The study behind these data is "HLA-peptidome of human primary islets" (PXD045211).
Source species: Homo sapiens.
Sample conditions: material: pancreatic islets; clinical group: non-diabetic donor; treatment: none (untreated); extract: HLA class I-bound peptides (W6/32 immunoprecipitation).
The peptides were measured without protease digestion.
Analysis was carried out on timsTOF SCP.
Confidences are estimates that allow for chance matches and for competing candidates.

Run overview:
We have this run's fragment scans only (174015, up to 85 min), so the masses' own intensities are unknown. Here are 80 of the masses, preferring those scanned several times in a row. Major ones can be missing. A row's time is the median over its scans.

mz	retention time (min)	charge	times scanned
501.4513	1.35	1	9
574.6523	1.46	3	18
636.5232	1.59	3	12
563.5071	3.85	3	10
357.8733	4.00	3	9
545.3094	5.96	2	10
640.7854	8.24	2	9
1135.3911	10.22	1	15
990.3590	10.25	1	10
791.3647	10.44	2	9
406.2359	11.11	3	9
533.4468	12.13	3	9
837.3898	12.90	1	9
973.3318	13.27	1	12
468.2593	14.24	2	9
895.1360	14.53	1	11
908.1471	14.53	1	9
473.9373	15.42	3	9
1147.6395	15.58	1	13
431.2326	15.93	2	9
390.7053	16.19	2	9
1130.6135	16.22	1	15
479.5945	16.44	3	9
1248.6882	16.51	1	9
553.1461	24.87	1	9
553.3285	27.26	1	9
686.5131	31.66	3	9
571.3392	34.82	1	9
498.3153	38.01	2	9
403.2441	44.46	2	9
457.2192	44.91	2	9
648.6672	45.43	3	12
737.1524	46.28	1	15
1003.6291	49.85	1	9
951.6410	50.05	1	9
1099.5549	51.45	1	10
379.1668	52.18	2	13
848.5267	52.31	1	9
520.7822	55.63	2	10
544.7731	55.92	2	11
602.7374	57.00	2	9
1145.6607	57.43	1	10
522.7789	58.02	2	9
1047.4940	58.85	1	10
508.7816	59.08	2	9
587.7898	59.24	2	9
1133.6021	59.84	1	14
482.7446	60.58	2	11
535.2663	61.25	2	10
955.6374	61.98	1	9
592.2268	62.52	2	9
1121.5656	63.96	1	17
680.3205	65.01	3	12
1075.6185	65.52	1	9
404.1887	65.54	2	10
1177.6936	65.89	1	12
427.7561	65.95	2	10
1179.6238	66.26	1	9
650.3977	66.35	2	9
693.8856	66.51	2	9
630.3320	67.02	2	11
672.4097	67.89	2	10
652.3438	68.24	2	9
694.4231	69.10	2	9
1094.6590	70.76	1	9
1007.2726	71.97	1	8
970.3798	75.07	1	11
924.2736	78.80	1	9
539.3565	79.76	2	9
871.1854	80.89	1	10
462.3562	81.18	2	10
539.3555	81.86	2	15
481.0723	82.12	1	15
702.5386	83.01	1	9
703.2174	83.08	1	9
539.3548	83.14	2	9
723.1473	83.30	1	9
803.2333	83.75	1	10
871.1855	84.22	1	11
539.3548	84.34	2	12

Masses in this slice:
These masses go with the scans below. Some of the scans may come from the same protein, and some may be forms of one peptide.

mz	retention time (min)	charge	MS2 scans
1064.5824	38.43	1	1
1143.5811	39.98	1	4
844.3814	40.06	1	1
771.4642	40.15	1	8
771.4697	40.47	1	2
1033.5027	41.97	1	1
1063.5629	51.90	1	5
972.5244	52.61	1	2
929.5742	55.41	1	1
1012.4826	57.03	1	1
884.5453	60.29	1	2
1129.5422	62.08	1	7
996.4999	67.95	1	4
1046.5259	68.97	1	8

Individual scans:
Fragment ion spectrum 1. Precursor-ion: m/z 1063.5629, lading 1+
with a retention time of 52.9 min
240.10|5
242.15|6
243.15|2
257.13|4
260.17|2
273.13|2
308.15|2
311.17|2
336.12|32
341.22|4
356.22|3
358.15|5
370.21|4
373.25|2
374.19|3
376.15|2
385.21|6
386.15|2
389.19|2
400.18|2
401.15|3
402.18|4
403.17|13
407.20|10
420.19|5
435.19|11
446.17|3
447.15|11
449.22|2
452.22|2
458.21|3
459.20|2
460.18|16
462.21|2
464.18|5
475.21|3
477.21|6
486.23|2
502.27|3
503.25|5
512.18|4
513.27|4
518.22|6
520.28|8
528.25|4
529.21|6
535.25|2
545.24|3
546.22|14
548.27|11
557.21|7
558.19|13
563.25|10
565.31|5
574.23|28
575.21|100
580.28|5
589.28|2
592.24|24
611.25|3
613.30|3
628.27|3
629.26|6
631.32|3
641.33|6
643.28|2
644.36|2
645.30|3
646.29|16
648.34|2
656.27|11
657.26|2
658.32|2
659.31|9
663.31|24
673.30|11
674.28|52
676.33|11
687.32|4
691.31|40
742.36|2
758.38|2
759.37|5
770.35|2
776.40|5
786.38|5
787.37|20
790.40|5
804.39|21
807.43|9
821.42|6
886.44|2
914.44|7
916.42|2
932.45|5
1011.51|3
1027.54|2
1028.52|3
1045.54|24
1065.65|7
Ranked matches:
1. QQYGDVLQI (very strong)
Fragment matches:
- y2-H2O, 242.15
- b2, 257.13
- int. YGD, 336.12
- int. VLQ, 341.22
- y3, 373.25
- int. GDVL, 385.21
- b3, 420.19
- int. YGDV, 435.19
- a4, 449.22
- b4-H2O, 459.20
- b4-NH3, 460.18
- int. QYGD, 464.18
- b4, 477.21
- b5-H2O, 574.23
- b5-NH3, 575.21
- b5, 592.24
- y6, 644.36
- a6, 663.31
- b6-H2O, 673.30
- b6-NH3, 674.28
- b6, 691.31
- a7, 776.40
- b7-H2O, 786.38
- b7-NH3, 787.37
- y7-NH3, 790.40
- b7, 804.39
- y7, 807.43
- b8-H2O, 914.44
- b8, 932.45
- precursor-H2O, 1045.54

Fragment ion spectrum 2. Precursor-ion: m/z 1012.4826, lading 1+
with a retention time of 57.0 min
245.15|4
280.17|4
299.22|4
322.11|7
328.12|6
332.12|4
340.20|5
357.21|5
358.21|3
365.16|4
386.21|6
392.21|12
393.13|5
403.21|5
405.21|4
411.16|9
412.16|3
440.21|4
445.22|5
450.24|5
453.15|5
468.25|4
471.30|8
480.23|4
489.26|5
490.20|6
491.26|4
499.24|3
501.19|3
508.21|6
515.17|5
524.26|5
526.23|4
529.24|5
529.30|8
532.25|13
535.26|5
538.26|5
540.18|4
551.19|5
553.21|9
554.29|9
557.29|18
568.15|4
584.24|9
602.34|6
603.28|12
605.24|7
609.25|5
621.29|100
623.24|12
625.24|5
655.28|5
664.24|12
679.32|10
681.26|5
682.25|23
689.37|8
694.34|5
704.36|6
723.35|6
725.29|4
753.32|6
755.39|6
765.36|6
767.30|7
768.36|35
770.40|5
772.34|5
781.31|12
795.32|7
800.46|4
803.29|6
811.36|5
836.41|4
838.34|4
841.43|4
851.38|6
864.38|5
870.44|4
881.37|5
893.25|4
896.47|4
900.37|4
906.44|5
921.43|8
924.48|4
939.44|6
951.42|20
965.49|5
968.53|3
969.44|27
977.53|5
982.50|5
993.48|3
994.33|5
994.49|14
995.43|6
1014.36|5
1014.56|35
Ranked matches:
1. MLFPISM(+15.99)SA (very strong)
Fragment matches:
- int. SM(+15.99)S, 322.11
- b3, 392.21
- y4, 411.16
- y4 isotope, 412.16
- int. PISM(+15.99), 445.22
- int. LFPI, 471.30
- b4, 489.26
- int. PISM(+15.99)S, 532.25
- y6-CH4SO, 557.29
- b5, 602.34
- y6-H2O, 603.28
- y6, 621.29
- b6, 689.37
- y7-CH4SO, 704.36
- y7, 768.36
- b7, 836.41
- precursor-H2O, 994.49

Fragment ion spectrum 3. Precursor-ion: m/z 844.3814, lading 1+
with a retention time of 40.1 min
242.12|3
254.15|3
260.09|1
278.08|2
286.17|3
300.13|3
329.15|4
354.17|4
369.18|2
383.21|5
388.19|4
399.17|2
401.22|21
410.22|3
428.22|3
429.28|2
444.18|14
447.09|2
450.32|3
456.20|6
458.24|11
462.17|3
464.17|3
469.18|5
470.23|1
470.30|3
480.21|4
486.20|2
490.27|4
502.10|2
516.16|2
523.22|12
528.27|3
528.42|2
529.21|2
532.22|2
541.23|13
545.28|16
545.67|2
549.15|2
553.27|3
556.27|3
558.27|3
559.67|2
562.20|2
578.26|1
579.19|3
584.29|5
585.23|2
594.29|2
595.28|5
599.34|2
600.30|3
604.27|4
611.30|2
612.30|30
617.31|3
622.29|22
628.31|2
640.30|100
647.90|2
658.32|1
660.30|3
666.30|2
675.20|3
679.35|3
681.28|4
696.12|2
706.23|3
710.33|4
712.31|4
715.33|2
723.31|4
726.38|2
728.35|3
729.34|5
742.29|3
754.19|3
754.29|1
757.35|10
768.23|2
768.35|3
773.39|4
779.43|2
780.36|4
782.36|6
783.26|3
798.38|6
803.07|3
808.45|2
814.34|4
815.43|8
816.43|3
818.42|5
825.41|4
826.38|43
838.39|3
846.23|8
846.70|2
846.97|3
Ranked matches:
1. SPDSGPVW (very strong)
Fragment matches:
- int. GPV, 254.15
- b3, 300.13
- y3-H2O, 383.21
- y3, 401.22
- b5, 444.18
- y4, 458.24
- b6-H2O, 523.22
- b6, 541.23
- y5, 545.28
- int. PDSGPV, 553.27
- a7, 612.30
- b7-H2O, 622.29
- b7, 640.30
- y6, 660.30
- y7, 757.35
- precursor-H2O, 826.38

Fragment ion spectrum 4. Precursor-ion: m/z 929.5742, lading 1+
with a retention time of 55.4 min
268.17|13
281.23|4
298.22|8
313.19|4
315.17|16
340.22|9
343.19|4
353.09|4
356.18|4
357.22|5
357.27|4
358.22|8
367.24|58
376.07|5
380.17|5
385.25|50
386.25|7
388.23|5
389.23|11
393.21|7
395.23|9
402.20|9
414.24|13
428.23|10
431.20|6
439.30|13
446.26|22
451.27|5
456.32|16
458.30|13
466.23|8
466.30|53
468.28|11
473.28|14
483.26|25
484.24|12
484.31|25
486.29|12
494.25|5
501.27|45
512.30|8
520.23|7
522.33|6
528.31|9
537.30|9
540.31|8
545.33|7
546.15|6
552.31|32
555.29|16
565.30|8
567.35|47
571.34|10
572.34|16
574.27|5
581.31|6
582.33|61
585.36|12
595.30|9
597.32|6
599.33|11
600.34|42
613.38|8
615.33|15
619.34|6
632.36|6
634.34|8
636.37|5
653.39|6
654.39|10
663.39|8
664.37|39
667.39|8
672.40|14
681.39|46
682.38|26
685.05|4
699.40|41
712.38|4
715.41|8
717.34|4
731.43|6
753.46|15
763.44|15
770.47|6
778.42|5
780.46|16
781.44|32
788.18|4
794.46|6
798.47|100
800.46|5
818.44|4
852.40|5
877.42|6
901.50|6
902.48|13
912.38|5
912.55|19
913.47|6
Ranked matches:
1. VVVSVTNVI (very strong)
Fragment matches:
- int. VTN, 315.17
- b4-H2O, 367.24
- b4, 385.25
- b4 isotope, 386.25
- int. SVTN, 402.20
- int. VTNV, 414.24
- y4, 446.26
- a5, 456.32
- b5-H2O, 466.30
- b5, 484.31
- y5-NH3, 528.31
- y5, 545.33
- b6-H2O, 567.35
- b6, 585.36
- y6-NH3, 615.33
- y6, 632.36
- b7-H2O, 681.39
- b7-NH3, 682.38
- b7, 699.40
- y7, 731.43
- a8, 770.47
- b8-H2O, 780.46
- b8-NH3, 781.44
- b8, 798.47
- precursor-NH3, 912.55

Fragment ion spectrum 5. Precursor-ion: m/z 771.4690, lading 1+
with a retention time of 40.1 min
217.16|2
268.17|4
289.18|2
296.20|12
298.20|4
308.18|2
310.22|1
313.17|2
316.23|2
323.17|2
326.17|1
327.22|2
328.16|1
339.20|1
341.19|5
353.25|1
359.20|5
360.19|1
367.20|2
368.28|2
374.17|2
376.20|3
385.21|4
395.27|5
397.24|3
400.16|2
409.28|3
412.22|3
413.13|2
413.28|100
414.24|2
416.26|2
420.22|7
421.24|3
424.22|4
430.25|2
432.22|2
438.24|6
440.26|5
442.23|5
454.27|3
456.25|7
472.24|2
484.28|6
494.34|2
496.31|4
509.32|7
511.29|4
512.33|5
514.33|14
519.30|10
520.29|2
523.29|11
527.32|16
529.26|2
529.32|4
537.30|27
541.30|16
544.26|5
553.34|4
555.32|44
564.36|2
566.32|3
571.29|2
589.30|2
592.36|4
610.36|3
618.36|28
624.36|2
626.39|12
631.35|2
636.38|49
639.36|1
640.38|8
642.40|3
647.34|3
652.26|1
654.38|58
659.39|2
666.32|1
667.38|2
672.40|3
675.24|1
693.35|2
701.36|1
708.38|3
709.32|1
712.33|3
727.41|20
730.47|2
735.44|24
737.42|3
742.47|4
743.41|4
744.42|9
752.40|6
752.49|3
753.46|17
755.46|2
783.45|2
Ranked matches:
1. IGSTPVVV (very strong)
Fragment matches:
- y2, 217.16
- int. PVV, 296.20
- y3, 316.23
- b4-H2O, 341.19
- b4, 359.20
- int. STPV, 385.21
- y4-H2O, 395.27
- int. TPVV, 397.24
- y4, 413.28
- b5-H2O, 438.24
- b5, 456.25
- y5, 514.33
- a6, 527.32
- b6-H2O, 537.30
- b6, 555.32
- a7, 626.39
- b7-H2O, 636.38
- y7-H2O, 640.38
- b7, 654.38
- precursor-H2O, 753.46

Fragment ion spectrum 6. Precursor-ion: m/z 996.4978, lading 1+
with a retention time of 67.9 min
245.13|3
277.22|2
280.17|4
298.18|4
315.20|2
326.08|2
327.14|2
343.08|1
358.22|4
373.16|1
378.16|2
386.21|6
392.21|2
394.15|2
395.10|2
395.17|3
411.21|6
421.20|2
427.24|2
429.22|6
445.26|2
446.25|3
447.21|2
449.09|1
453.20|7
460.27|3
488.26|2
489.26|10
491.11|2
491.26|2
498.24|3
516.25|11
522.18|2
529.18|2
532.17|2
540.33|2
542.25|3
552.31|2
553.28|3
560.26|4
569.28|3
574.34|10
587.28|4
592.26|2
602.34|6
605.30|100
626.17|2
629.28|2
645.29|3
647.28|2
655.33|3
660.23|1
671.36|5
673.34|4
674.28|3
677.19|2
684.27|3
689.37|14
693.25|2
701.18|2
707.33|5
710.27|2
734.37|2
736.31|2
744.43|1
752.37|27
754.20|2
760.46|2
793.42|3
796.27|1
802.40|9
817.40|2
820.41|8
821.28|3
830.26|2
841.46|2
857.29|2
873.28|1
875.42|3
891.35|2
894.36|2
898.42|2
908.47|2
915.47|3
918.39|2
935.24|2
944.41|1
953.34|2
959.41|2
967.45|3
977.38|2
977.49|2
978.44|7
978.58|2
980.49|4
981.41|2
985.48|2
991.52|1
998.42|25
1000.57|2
Relative to scan 2, the neutral mass is about 15.98 Da lighter. The peaks in common include that scan's b3, b4, b5 and b6. Shifted by that mass: scan 2's b7 to 820.41, y4 to 395.17, y6 to 605.30, y7 to 752.37.
Ranked matches:
1. MLFPISMSA (very strong)
Fragment matches:
- b2, 245.13
- int. PIS-H2O, 280.17
- int. PIS, 298.18
- b3, 392.21
- y4, 395.17
- int. PISM, 429.22
- b4, 489.26
- int. PISMS, 516.25
- a5, 574.34
- y6-H2O, 587.28
- b5, 602.34
- y6, 605.30
- b6-H2O, 671.36
- b6, 689.37
- y7-H2O, 734.37
- y7, 752.37
- b7-H2O, 802.40
- b7, 820.41

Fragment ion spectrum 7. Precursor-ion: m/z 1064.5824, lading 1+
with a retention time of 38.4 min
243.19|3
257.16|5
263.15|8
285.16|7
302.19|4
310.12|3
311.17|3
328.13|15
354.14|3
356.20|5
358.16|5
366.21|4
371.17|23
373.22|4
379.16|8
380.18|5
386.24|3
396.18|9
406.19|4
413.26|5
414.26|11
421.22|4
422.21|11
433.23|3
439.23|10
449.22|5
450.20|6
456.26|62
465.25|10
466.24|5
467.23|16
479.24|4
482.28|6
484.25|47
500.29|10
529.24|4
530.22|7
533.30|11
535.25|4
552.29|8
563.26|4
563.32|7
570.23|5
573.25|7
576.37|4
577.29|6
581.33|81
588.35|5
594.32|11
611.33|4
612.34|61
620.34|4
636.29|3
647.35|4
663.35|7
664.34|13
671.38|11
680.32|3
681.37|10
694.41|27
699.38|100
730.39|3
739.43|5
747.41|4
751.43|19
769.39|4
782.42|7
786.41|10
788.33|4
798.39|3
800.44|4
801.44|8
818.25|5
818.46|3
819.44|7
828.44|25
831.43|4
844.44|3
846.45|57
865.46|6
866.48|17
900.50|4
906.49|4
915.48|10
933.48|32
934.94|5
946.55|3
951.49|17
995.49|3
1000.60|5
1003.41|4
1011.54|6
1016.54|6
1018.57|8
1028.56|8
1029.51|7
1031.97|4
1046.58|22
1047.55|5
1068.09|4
Ranked matches:
1. AQNGLKSFSI (very strong)
Fragment matches:
- y3, 366.21
- b4, 371.17
- int. GLKS, 386.24
- int. NGLK, 413.26
- a5, 456.26
- b5-H2O, 466.24
- b5-NH3, 467.23
- b5, 484.25
- y5-H2O, 563.32
- y5, 581.33
- b6, 612.34
- a7, 671.38
- b7-H2O, 681.37
- y6, 694.41
- b7, 699.38
- y7, 751.43
- a8, 818.46
- b8-H2O, 828.44
- b8, 846.45
- y8, 865.46
- b9-H2O, 915.48
- b9, 933.48
- precursor-H2O, 1046.58
- precursor-NH3, 1047.55

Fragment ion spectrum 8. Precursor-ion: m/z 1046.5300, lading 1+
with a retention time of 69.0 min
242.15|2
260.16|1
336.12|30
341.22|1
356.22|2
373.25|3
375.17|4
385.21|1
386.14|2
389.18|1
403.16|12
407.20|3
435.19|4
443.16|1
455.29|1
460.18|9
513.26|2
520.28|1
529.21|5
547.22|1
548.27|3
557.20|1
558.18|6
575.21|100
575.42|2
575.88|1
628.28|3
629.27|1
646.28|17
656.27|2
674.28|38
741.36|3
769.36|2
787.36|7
Relative to scan 1, the neutral mass is about 17.03 Da lighter. Shared peaks include scan 1's y3. Shifted by that mass: scan 1's b3 to 403.16, b4 to 460.18, b5 to 575.21, b6 to 674.28, b7 to 787.36.
Ranked matches:
1. (-17.03)-QQYGDVLQI (very strong)
Fragment matches:
- y2-H2O, 242.15
- y2, 260.16
- int. YGD, 336.12
- int. VLQ, 341.22
- y3, 373.25
- a3, 375.17
- int. GDVL, 385.21
- b3, 403.16
- int. YGDV, 435.19
- b4-NH3, 443.16
- y4-NH3, 455.29
- b4, 460.18
- a5, 547.22
- b5-H2O, 557.20
- b5-NH3, 558.18
- b5, 575.21
- a6, 646.28
- b6-H2O, 656.27
- b6, 674.28
- b7-H2O, 769.36
- b7, 787.36

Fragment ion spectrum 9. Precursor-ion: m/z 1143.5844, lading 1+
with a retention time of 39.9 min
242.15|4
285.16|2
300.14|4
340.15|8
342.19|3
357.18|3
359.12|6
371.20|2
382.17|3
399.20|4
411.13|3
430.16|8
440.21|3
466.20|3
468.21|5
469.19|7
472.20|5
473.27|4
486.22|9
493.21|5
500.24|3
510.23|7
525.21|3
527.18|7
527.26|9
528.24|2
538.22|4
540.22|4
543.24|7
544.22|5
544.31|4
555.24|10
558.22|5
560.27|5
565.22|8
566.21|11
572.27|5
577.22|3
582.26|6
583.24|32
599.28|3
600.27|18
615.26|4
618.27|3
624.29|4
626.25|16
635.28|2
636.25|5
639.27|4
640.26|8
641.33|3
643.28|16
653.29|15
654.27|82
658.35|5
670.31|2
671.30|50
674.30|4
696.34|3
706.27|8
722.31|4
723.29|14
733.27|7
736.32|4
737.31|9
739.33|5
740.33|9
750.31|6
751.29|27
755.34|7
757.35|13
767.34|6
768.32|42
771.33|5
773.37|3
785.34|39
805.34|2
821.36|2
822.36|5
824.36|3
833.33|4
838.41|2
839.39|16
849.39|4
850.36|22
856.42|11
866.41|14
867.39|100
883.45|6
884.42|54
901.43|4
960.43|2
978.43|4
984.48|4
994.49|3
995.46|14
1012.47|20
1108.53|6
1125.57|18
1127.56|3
Ranked matches:
1. QLDENANVQL (very strong)
Fragment matches:
- b2, 242.15
- int. ANV, 285.16
- b3, 357.18
- int. DEN, 359.12
- int. NANV, 399.20
- int. DENA, 430.16
- int. LDEN, 472.20
- y4, 473.27
- b4, 486.22
- y5, 544.31
- a5, 572.27
- b5-H2O, 582.26
- b5-NH3, 583.24
- b5, 600.27
- y6-NH3, 641.33
- b6-H2O, 653.29
- b6-NH3, 654.27
- b6, 671.30
- a7, 757.35
- b7-H2O, 767.34
- b7-NH3, 768.32
- b7, 785.34
- a8, 856.42
- b8-H2O, 866.41
- b8-NH3, 867.39
- b8, 884.42
- a9, 984.48
- b9-NH3, 995.46
- b9, 1012.47

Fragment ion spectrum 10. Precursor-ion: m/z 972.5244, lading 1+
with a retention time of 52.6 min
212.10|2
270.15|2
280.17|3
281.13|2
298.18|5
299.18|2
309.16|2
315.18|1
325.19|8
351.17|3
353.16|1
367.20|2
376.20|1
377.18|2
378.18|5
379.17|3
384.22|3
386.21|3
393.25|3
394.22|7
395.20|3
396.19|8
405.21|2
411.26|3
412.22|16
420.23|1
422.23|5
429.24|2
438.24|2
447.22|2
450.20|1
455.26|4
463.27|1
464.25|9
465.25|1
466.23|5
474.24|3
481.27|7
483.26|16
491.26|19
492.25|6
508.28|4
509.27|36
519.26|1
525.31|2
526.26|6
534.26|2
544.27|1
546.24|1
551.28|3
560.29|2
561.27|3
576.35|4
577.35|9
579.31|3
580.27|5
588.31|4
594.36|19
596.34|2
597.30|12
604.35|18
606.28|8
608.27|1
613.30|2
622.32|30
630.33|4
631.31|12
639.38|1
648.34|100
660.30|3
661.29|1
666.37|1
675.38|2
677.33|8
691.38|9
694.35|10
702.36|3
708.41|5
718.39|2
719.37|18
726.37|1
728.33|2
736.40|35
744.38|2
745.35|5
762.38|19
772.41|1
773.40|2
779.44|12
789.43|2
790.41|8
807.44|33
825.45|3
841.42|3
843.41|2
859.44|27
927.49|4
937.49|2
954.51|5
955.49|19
Ranked matches:
1. LPNPSLNAF (very strong)
Fragment matches:
- int. PN, 212.10
- int. PSL-H2O, 280.17
- int. PSL, 298.18
- int. LNA, 299.18
- int. PNP, 309.16
- b3, 325.19
- y3, 351.17
- int. SLNA, 386.21
- int. PNPS, 396.19
- b4-NH3, 405.21
- int. NPSL, 412.22
- b4, 422.23
- y4-NH3, 447.22
- y4, 464.25
- y4 isotope, 465.25
- a5, 481.27
- int. PSLNA, 483.26
- b5-H2O, 491.26
- b5-NH3, 492.25
- b5, 509.27
- y5-NH3, 534.26
- y5, 551.28
- b6-H2O, 604.35
- y6-H2O, 630.33
- y6-NH3, 631.31
- y6, 648.34
- a7, 708.41
- b7-H2O, 718.39
- b7-NH3, 719.37
- b7, 736.40
- y7-H2O, 744.38
- y7-NH3, 745.35
- y7, 762.38
- a8, 779.44
- b8-H2O, 789.43
- b8-NH3, 790.41
- b8, 807.44
- y8-H2O, 841.42
- y8, 859.44
- precursor-H2O, 954.51
- precursor-NH3, 955.49

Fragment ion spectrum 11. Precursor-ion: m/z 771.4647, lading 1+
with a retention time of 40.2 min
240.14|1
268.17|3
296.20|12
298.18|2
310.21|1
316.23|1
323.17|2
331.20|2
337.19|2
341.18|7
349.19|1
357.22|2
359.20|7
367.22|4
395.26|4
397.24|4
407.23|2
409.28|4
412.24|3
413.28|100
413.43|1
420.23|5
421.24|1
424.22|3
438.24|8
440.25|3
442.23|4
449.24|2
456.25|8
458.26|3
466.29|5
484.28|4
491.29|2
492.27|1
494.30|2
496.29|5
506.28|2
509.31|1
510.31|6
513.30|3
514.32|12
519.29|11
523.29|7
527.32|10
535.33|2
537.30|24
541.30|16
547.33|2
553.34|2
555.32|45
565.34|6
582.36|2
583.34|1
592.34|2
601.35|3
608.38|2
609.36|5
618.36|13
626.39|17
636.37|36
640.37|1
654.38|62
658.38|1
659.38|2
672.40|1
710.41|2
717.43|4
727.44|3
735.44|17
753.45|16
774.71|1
The same precursor as scan 5 and at about the same time. The peaks in common include that scan's b4, b5, b6, b7, y3, y4 and y5.
Ranked matches:
1. IGSTPVVV (very strong)
Fragment matches:
- int. PVV, 296.20
- int. TPV, 298.18
- y3, 316.23
- a4, 331.20
- b4-H2O, 341.18
- b4, 359.20
- int. TPVV, 397.24
- y4, 413.28
- b5-H2O, 438.24
- b5, 456.25
- y5, 514.32
- a6, 527.32
- b6-H2O, 537.30
- b6, 555.32
- y6-H2O, 583.34
- y6, 601.35
- a7, 626.39
- b7-H2O, 636.37
- y7-H2O, 640.37
- b7, 654.38
- y7, 658.38
- precursor-H2O, 753.45

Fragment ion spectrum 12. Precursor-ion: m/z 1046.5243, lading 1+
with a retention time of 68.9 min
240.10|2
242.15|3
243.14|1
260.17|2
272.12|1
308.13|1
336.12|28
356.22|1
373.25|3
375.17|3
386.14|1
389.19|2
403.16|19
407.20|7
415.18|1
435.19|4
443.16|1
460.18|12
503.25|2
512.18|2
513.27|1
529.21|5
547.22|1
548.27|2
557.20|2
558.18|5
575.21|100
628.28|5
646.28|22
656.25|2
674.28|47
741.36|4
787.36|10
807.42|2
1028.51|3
Same precursor as scan 8 and at about the same time. Shared peaks include that scan's b3, b4, b5, b6, b7, y2 and y3.
Ranked matches:
1. (-17.03)-QQYGDVLQI (very strong)
Fragment matches:
- b2, 240.10
- y2-H2O, 242.15
- y2, 260.17
- int. GDV, 272.12
- int. YGD, 336.12
- y3, 373.25
- a3, 375.17
- b3, 403.16
- int. YGDV, 435.19
- b4-NH3, 443.16
- b4, 460.18
- a5, 547.22
- b5-H2O, 557.20
- b5-NH3, 558.18
- b5, 575.21
- a6, 646.28
- b6, 674.28
- b7, 787.36
- y7, 807.42
- precursor-H2O, 1028.51

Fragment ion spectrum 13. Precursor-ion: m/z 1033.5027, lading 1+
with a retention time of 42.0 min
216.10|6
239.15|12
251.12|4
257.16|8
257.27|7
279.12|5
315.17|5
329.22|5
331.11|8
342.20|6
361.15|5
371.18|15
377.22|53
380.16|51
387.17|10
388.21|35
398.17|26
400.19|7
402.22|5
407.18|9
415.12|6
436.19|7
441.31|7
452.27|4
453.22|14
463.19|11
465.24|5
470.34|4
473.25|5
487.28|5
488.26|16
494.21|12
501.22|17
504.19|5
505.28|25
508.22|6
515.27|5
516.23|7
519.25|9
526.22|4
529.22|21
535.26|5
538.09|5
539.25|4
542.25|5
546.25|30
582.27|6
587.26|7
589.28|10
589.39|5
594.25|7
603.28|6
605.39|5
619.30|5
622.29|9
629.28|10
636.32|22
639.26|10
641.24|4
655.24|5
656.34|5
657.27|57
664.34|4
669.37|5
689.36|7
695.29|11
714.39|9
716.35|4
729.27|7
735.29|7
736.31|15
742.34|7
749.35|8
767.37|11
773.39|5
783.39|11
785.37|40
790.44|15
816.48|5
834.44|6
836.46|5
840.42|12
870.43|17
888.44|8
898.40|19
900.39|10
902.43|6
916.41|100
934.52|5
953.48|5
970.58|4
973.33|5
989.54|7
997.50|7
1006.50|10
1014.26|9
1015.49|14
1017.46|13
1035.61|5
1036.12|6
Ranked matches:
1. YSFMQKMV (very strong)
Fragment matches:
- y3, 377.22
- int. MQK, 388.21
- b3, 398.17
- y4-H2O, 487.28
- y4-NH3, 488.26
- int. SFMQ, 494.21
- a4, 501.22
- y4, 505.28
- int. MQKM, 519.25
- b4, 529.22
- y5-NH3, 619.30
- a5, 629.28
- y5, 636.32
- b5-H2O, 639.26
- b5, 657.27
- b6-H2O, 767.37
- y6, 783.39
- b6, 785.37
- y7, 870.43
- b7-H2O, 898.40
- b7, 916.41
- precursor-H2O, 1015.49

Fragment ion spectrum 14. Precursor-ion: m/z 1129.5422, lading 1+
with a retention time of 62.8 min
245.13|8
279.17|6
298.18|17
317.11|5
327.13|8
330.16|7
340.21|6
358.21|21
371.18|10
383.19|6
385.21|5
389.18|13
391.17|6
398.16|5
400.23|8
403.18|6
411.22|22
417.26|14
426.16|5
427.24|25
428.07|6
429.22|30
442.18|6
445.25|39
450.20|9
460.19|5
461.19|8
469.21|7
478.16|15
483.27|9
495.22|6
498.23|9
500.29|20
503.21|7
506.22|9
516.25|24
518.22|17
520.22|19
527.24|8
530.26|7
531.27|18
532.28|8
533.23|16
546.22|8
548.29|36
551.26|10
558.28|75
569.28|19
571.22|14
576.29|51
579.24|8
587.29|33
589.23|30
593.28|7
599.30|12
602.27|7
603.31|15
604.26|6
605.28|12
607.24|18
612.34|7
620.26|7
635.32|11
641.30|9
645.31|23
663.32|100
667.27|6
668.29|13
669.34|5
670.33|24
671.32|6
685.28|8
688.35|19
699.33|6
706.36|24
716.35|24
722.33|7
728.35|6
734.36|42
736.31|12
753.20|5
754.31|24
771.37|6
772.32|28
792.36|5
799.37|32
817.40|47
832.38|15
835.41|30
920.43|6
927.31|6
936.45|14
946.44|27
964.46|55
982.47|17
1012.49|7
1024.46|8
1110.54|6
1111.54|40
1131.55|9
Ranked matches:
1. FPISMSATEF (very strong)
Fragment matches:
- b2, 245.13
- int. PIS, 298.18
- b3, 358.21
- int. MSAT, 391.17
- a4, 417.26
- int. PISM, 429.22
- b4, 445.25
- int. PISMS, 516.25
- a5, 548.29
- b5-H2O, 558.28
- b5, 576.29
- int. PISMSA, 587.29
- a6, 635.32
- b6-H2O, 645.31
- b6, 663.32
- y6-H2O, 667.27
- y6, 685.28
- a7, 706.36
- b7-H2O, 716.35
- b7, 734.36
- y7-H2O, 754.31
- y7, 772.32
- b8-H2O, 817.40
- b8, 835.41
- a9, 936.45
- b9-H2O, 946.44
- b9, 964.46
- y9, 982.47
- precursor-H2O, 1111.54

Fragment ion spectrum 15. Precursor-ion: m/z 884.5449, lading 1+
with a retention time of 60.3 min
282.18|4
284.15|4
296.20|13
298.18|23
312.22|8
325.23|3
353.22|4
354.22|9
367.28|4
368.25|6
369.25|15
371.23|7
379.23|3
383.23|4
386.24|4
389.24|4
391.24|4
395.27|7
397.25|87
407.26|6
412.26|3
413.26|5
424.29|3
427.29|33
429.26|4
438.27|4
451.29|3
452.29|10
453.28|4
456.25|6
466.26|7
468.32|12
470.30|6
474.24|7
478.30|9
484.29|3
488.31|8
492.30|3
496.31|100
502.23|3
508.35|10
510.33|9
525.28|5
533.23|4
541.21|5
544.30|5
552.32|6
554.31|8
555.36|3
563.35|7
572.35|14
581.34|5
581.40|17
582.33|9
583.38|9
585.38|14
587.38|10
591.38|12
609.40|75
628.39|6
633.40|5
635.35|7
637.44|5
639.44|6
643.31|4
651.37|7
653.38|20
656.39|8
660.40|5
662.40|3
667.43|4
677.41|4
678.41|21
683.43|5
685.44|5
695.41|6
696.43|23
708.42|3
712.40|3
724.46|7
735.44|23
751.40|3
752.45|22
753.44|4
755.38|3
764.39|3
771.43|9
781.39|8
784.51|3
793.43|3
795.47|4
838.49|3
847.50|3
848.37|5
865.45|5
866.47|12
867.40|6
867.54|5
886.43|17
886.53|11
Ranked matches:
1. TPVVVLSGL (very strong)
Fragment matches:
- int. PVV, 296.20
- b3, 298.18
- a4, 369.25
- y4-H2O, 371.23
- b4-H2O, 379.23
- y4, 389.24
- int. PVVV, 395.27
- b4, 397.25
- a5, 468.32
- y5-H2O, 470.30
- b5-H2O, 478.30
- y5, 488.31
- b5, 496.31
- int. PVVVL, 508.35
- a6, 581.40
- y6, 587.38
- b6-H2O, 591.38
- b6, 609.40
- b7-H2O, 678.41
- b7, 696.43
- b8-H2O, 735.44
- b8, 753.44

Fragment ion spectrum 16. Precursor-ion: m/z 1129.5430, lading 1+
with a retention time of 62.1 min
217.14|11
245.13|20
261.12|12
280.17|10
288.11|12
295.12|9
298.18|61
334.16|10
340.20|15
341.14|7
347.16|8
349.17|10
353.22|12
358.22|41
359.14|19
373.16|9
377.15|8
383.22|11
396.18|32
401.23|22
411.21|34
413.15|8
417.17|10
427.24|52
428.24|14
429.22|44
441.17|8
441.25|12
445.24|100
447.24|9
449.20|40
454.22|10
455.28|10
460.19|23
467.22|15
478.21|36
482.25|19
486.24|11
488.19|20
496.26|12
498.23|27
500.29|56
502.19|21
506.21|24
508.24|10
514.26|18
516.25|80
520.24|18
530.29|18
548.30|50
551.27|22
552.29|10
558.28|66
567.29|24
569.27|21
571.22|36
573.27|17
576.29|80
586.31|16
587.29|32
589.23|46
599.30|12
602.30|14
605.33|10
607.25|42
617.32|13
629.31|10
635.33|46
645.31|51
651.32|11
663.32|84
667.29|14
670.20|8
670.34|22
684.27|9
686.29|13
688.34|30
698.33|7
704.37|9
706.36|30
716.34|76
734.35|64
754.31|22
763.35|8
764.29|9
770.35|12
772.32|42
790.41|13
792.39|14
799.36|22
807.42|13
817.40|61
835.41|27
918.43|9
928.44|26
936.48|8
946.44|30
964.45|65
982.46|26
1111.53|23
Same precursor as scan 14. Recurring here: that scan's b4, b5, b6, b7, b8, b9, y7 and y9.
Ranked matches:
1. FPISMSATEF (very strong)
Fragment matches:
- a2, 217.14
- b2, 245.13
- int. PIS-H2O, 280.17
- int. PIS, 298.18
- b3, 358.22
- int. SMSA, 377.15
- y3, 396.18
- int. PISM, 429.22
- b4, 445.24
- y4, 467.22
- int. PISMS, 516.25
- a5, 548.30
- b5-H2O, 558.28
- b5, 576.29
- int. PISMSA, 587.29
- a6, 635.33
- b6-H2O, 645.31
- b6, 663.32
- y6-H2O, 667.29
- a7, 706.36
- b7-H2O, 716.34
- b7, 734.35
- y7-H2O, 754.31
- y7, 772.32
- a8, 807.42
- b8-H2O, 817.40
- b8, 835.41
- b9-H2O, 946.44
- b9, 964.45
- y9, 982.46
- precursor-H2O, 1111.53

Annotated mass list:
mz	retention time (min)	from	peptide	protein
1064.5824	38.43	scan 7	AQNGLKSFSI	CYP1A1
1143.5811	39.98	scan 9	QLDENANVQL	CYP1A1
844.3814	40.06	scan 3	SPDSGPVW	CYP1A1
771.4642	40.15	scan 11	IGSTPVVV	CYP1A1
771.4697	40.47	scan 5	IGSTPVVV	CYP1A1
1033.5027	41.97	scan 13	YSFMQKMV	CYP1A1
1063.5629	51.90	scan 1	QQYGDVLQI	CYP1A1
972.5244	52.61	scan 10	LPNPSLNAF	CYP1A1
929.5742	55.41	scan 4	VVVSVTNVI	CYP1A1
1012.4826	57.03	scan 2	MLFPISM(+15.99)SA	CYP1A1
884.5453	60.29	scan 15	TPVVVLSGL	CYP1A1
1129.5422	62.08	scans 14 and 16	FPISMSATEF	CYP1A1
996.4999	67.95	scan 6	MLFPISMSA	CYP1A1
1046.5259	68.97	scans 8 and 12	(-17.03)-QQYGDVLQI	CYP1A1

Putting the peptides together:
- Scans 1, 2, 3, 4, 5, 6, 7, 8, 9, 10, 11, 12, 13, 14, 15 and 16: 11 peptides of Cytochrome P450 1A1 (CYP1A1, P04798). These scans cover residues 1-12, 68-76, 78-89, 124-131, 138-147, 190-198, 243-251, 259-266 and 293-302 of its 512 residues.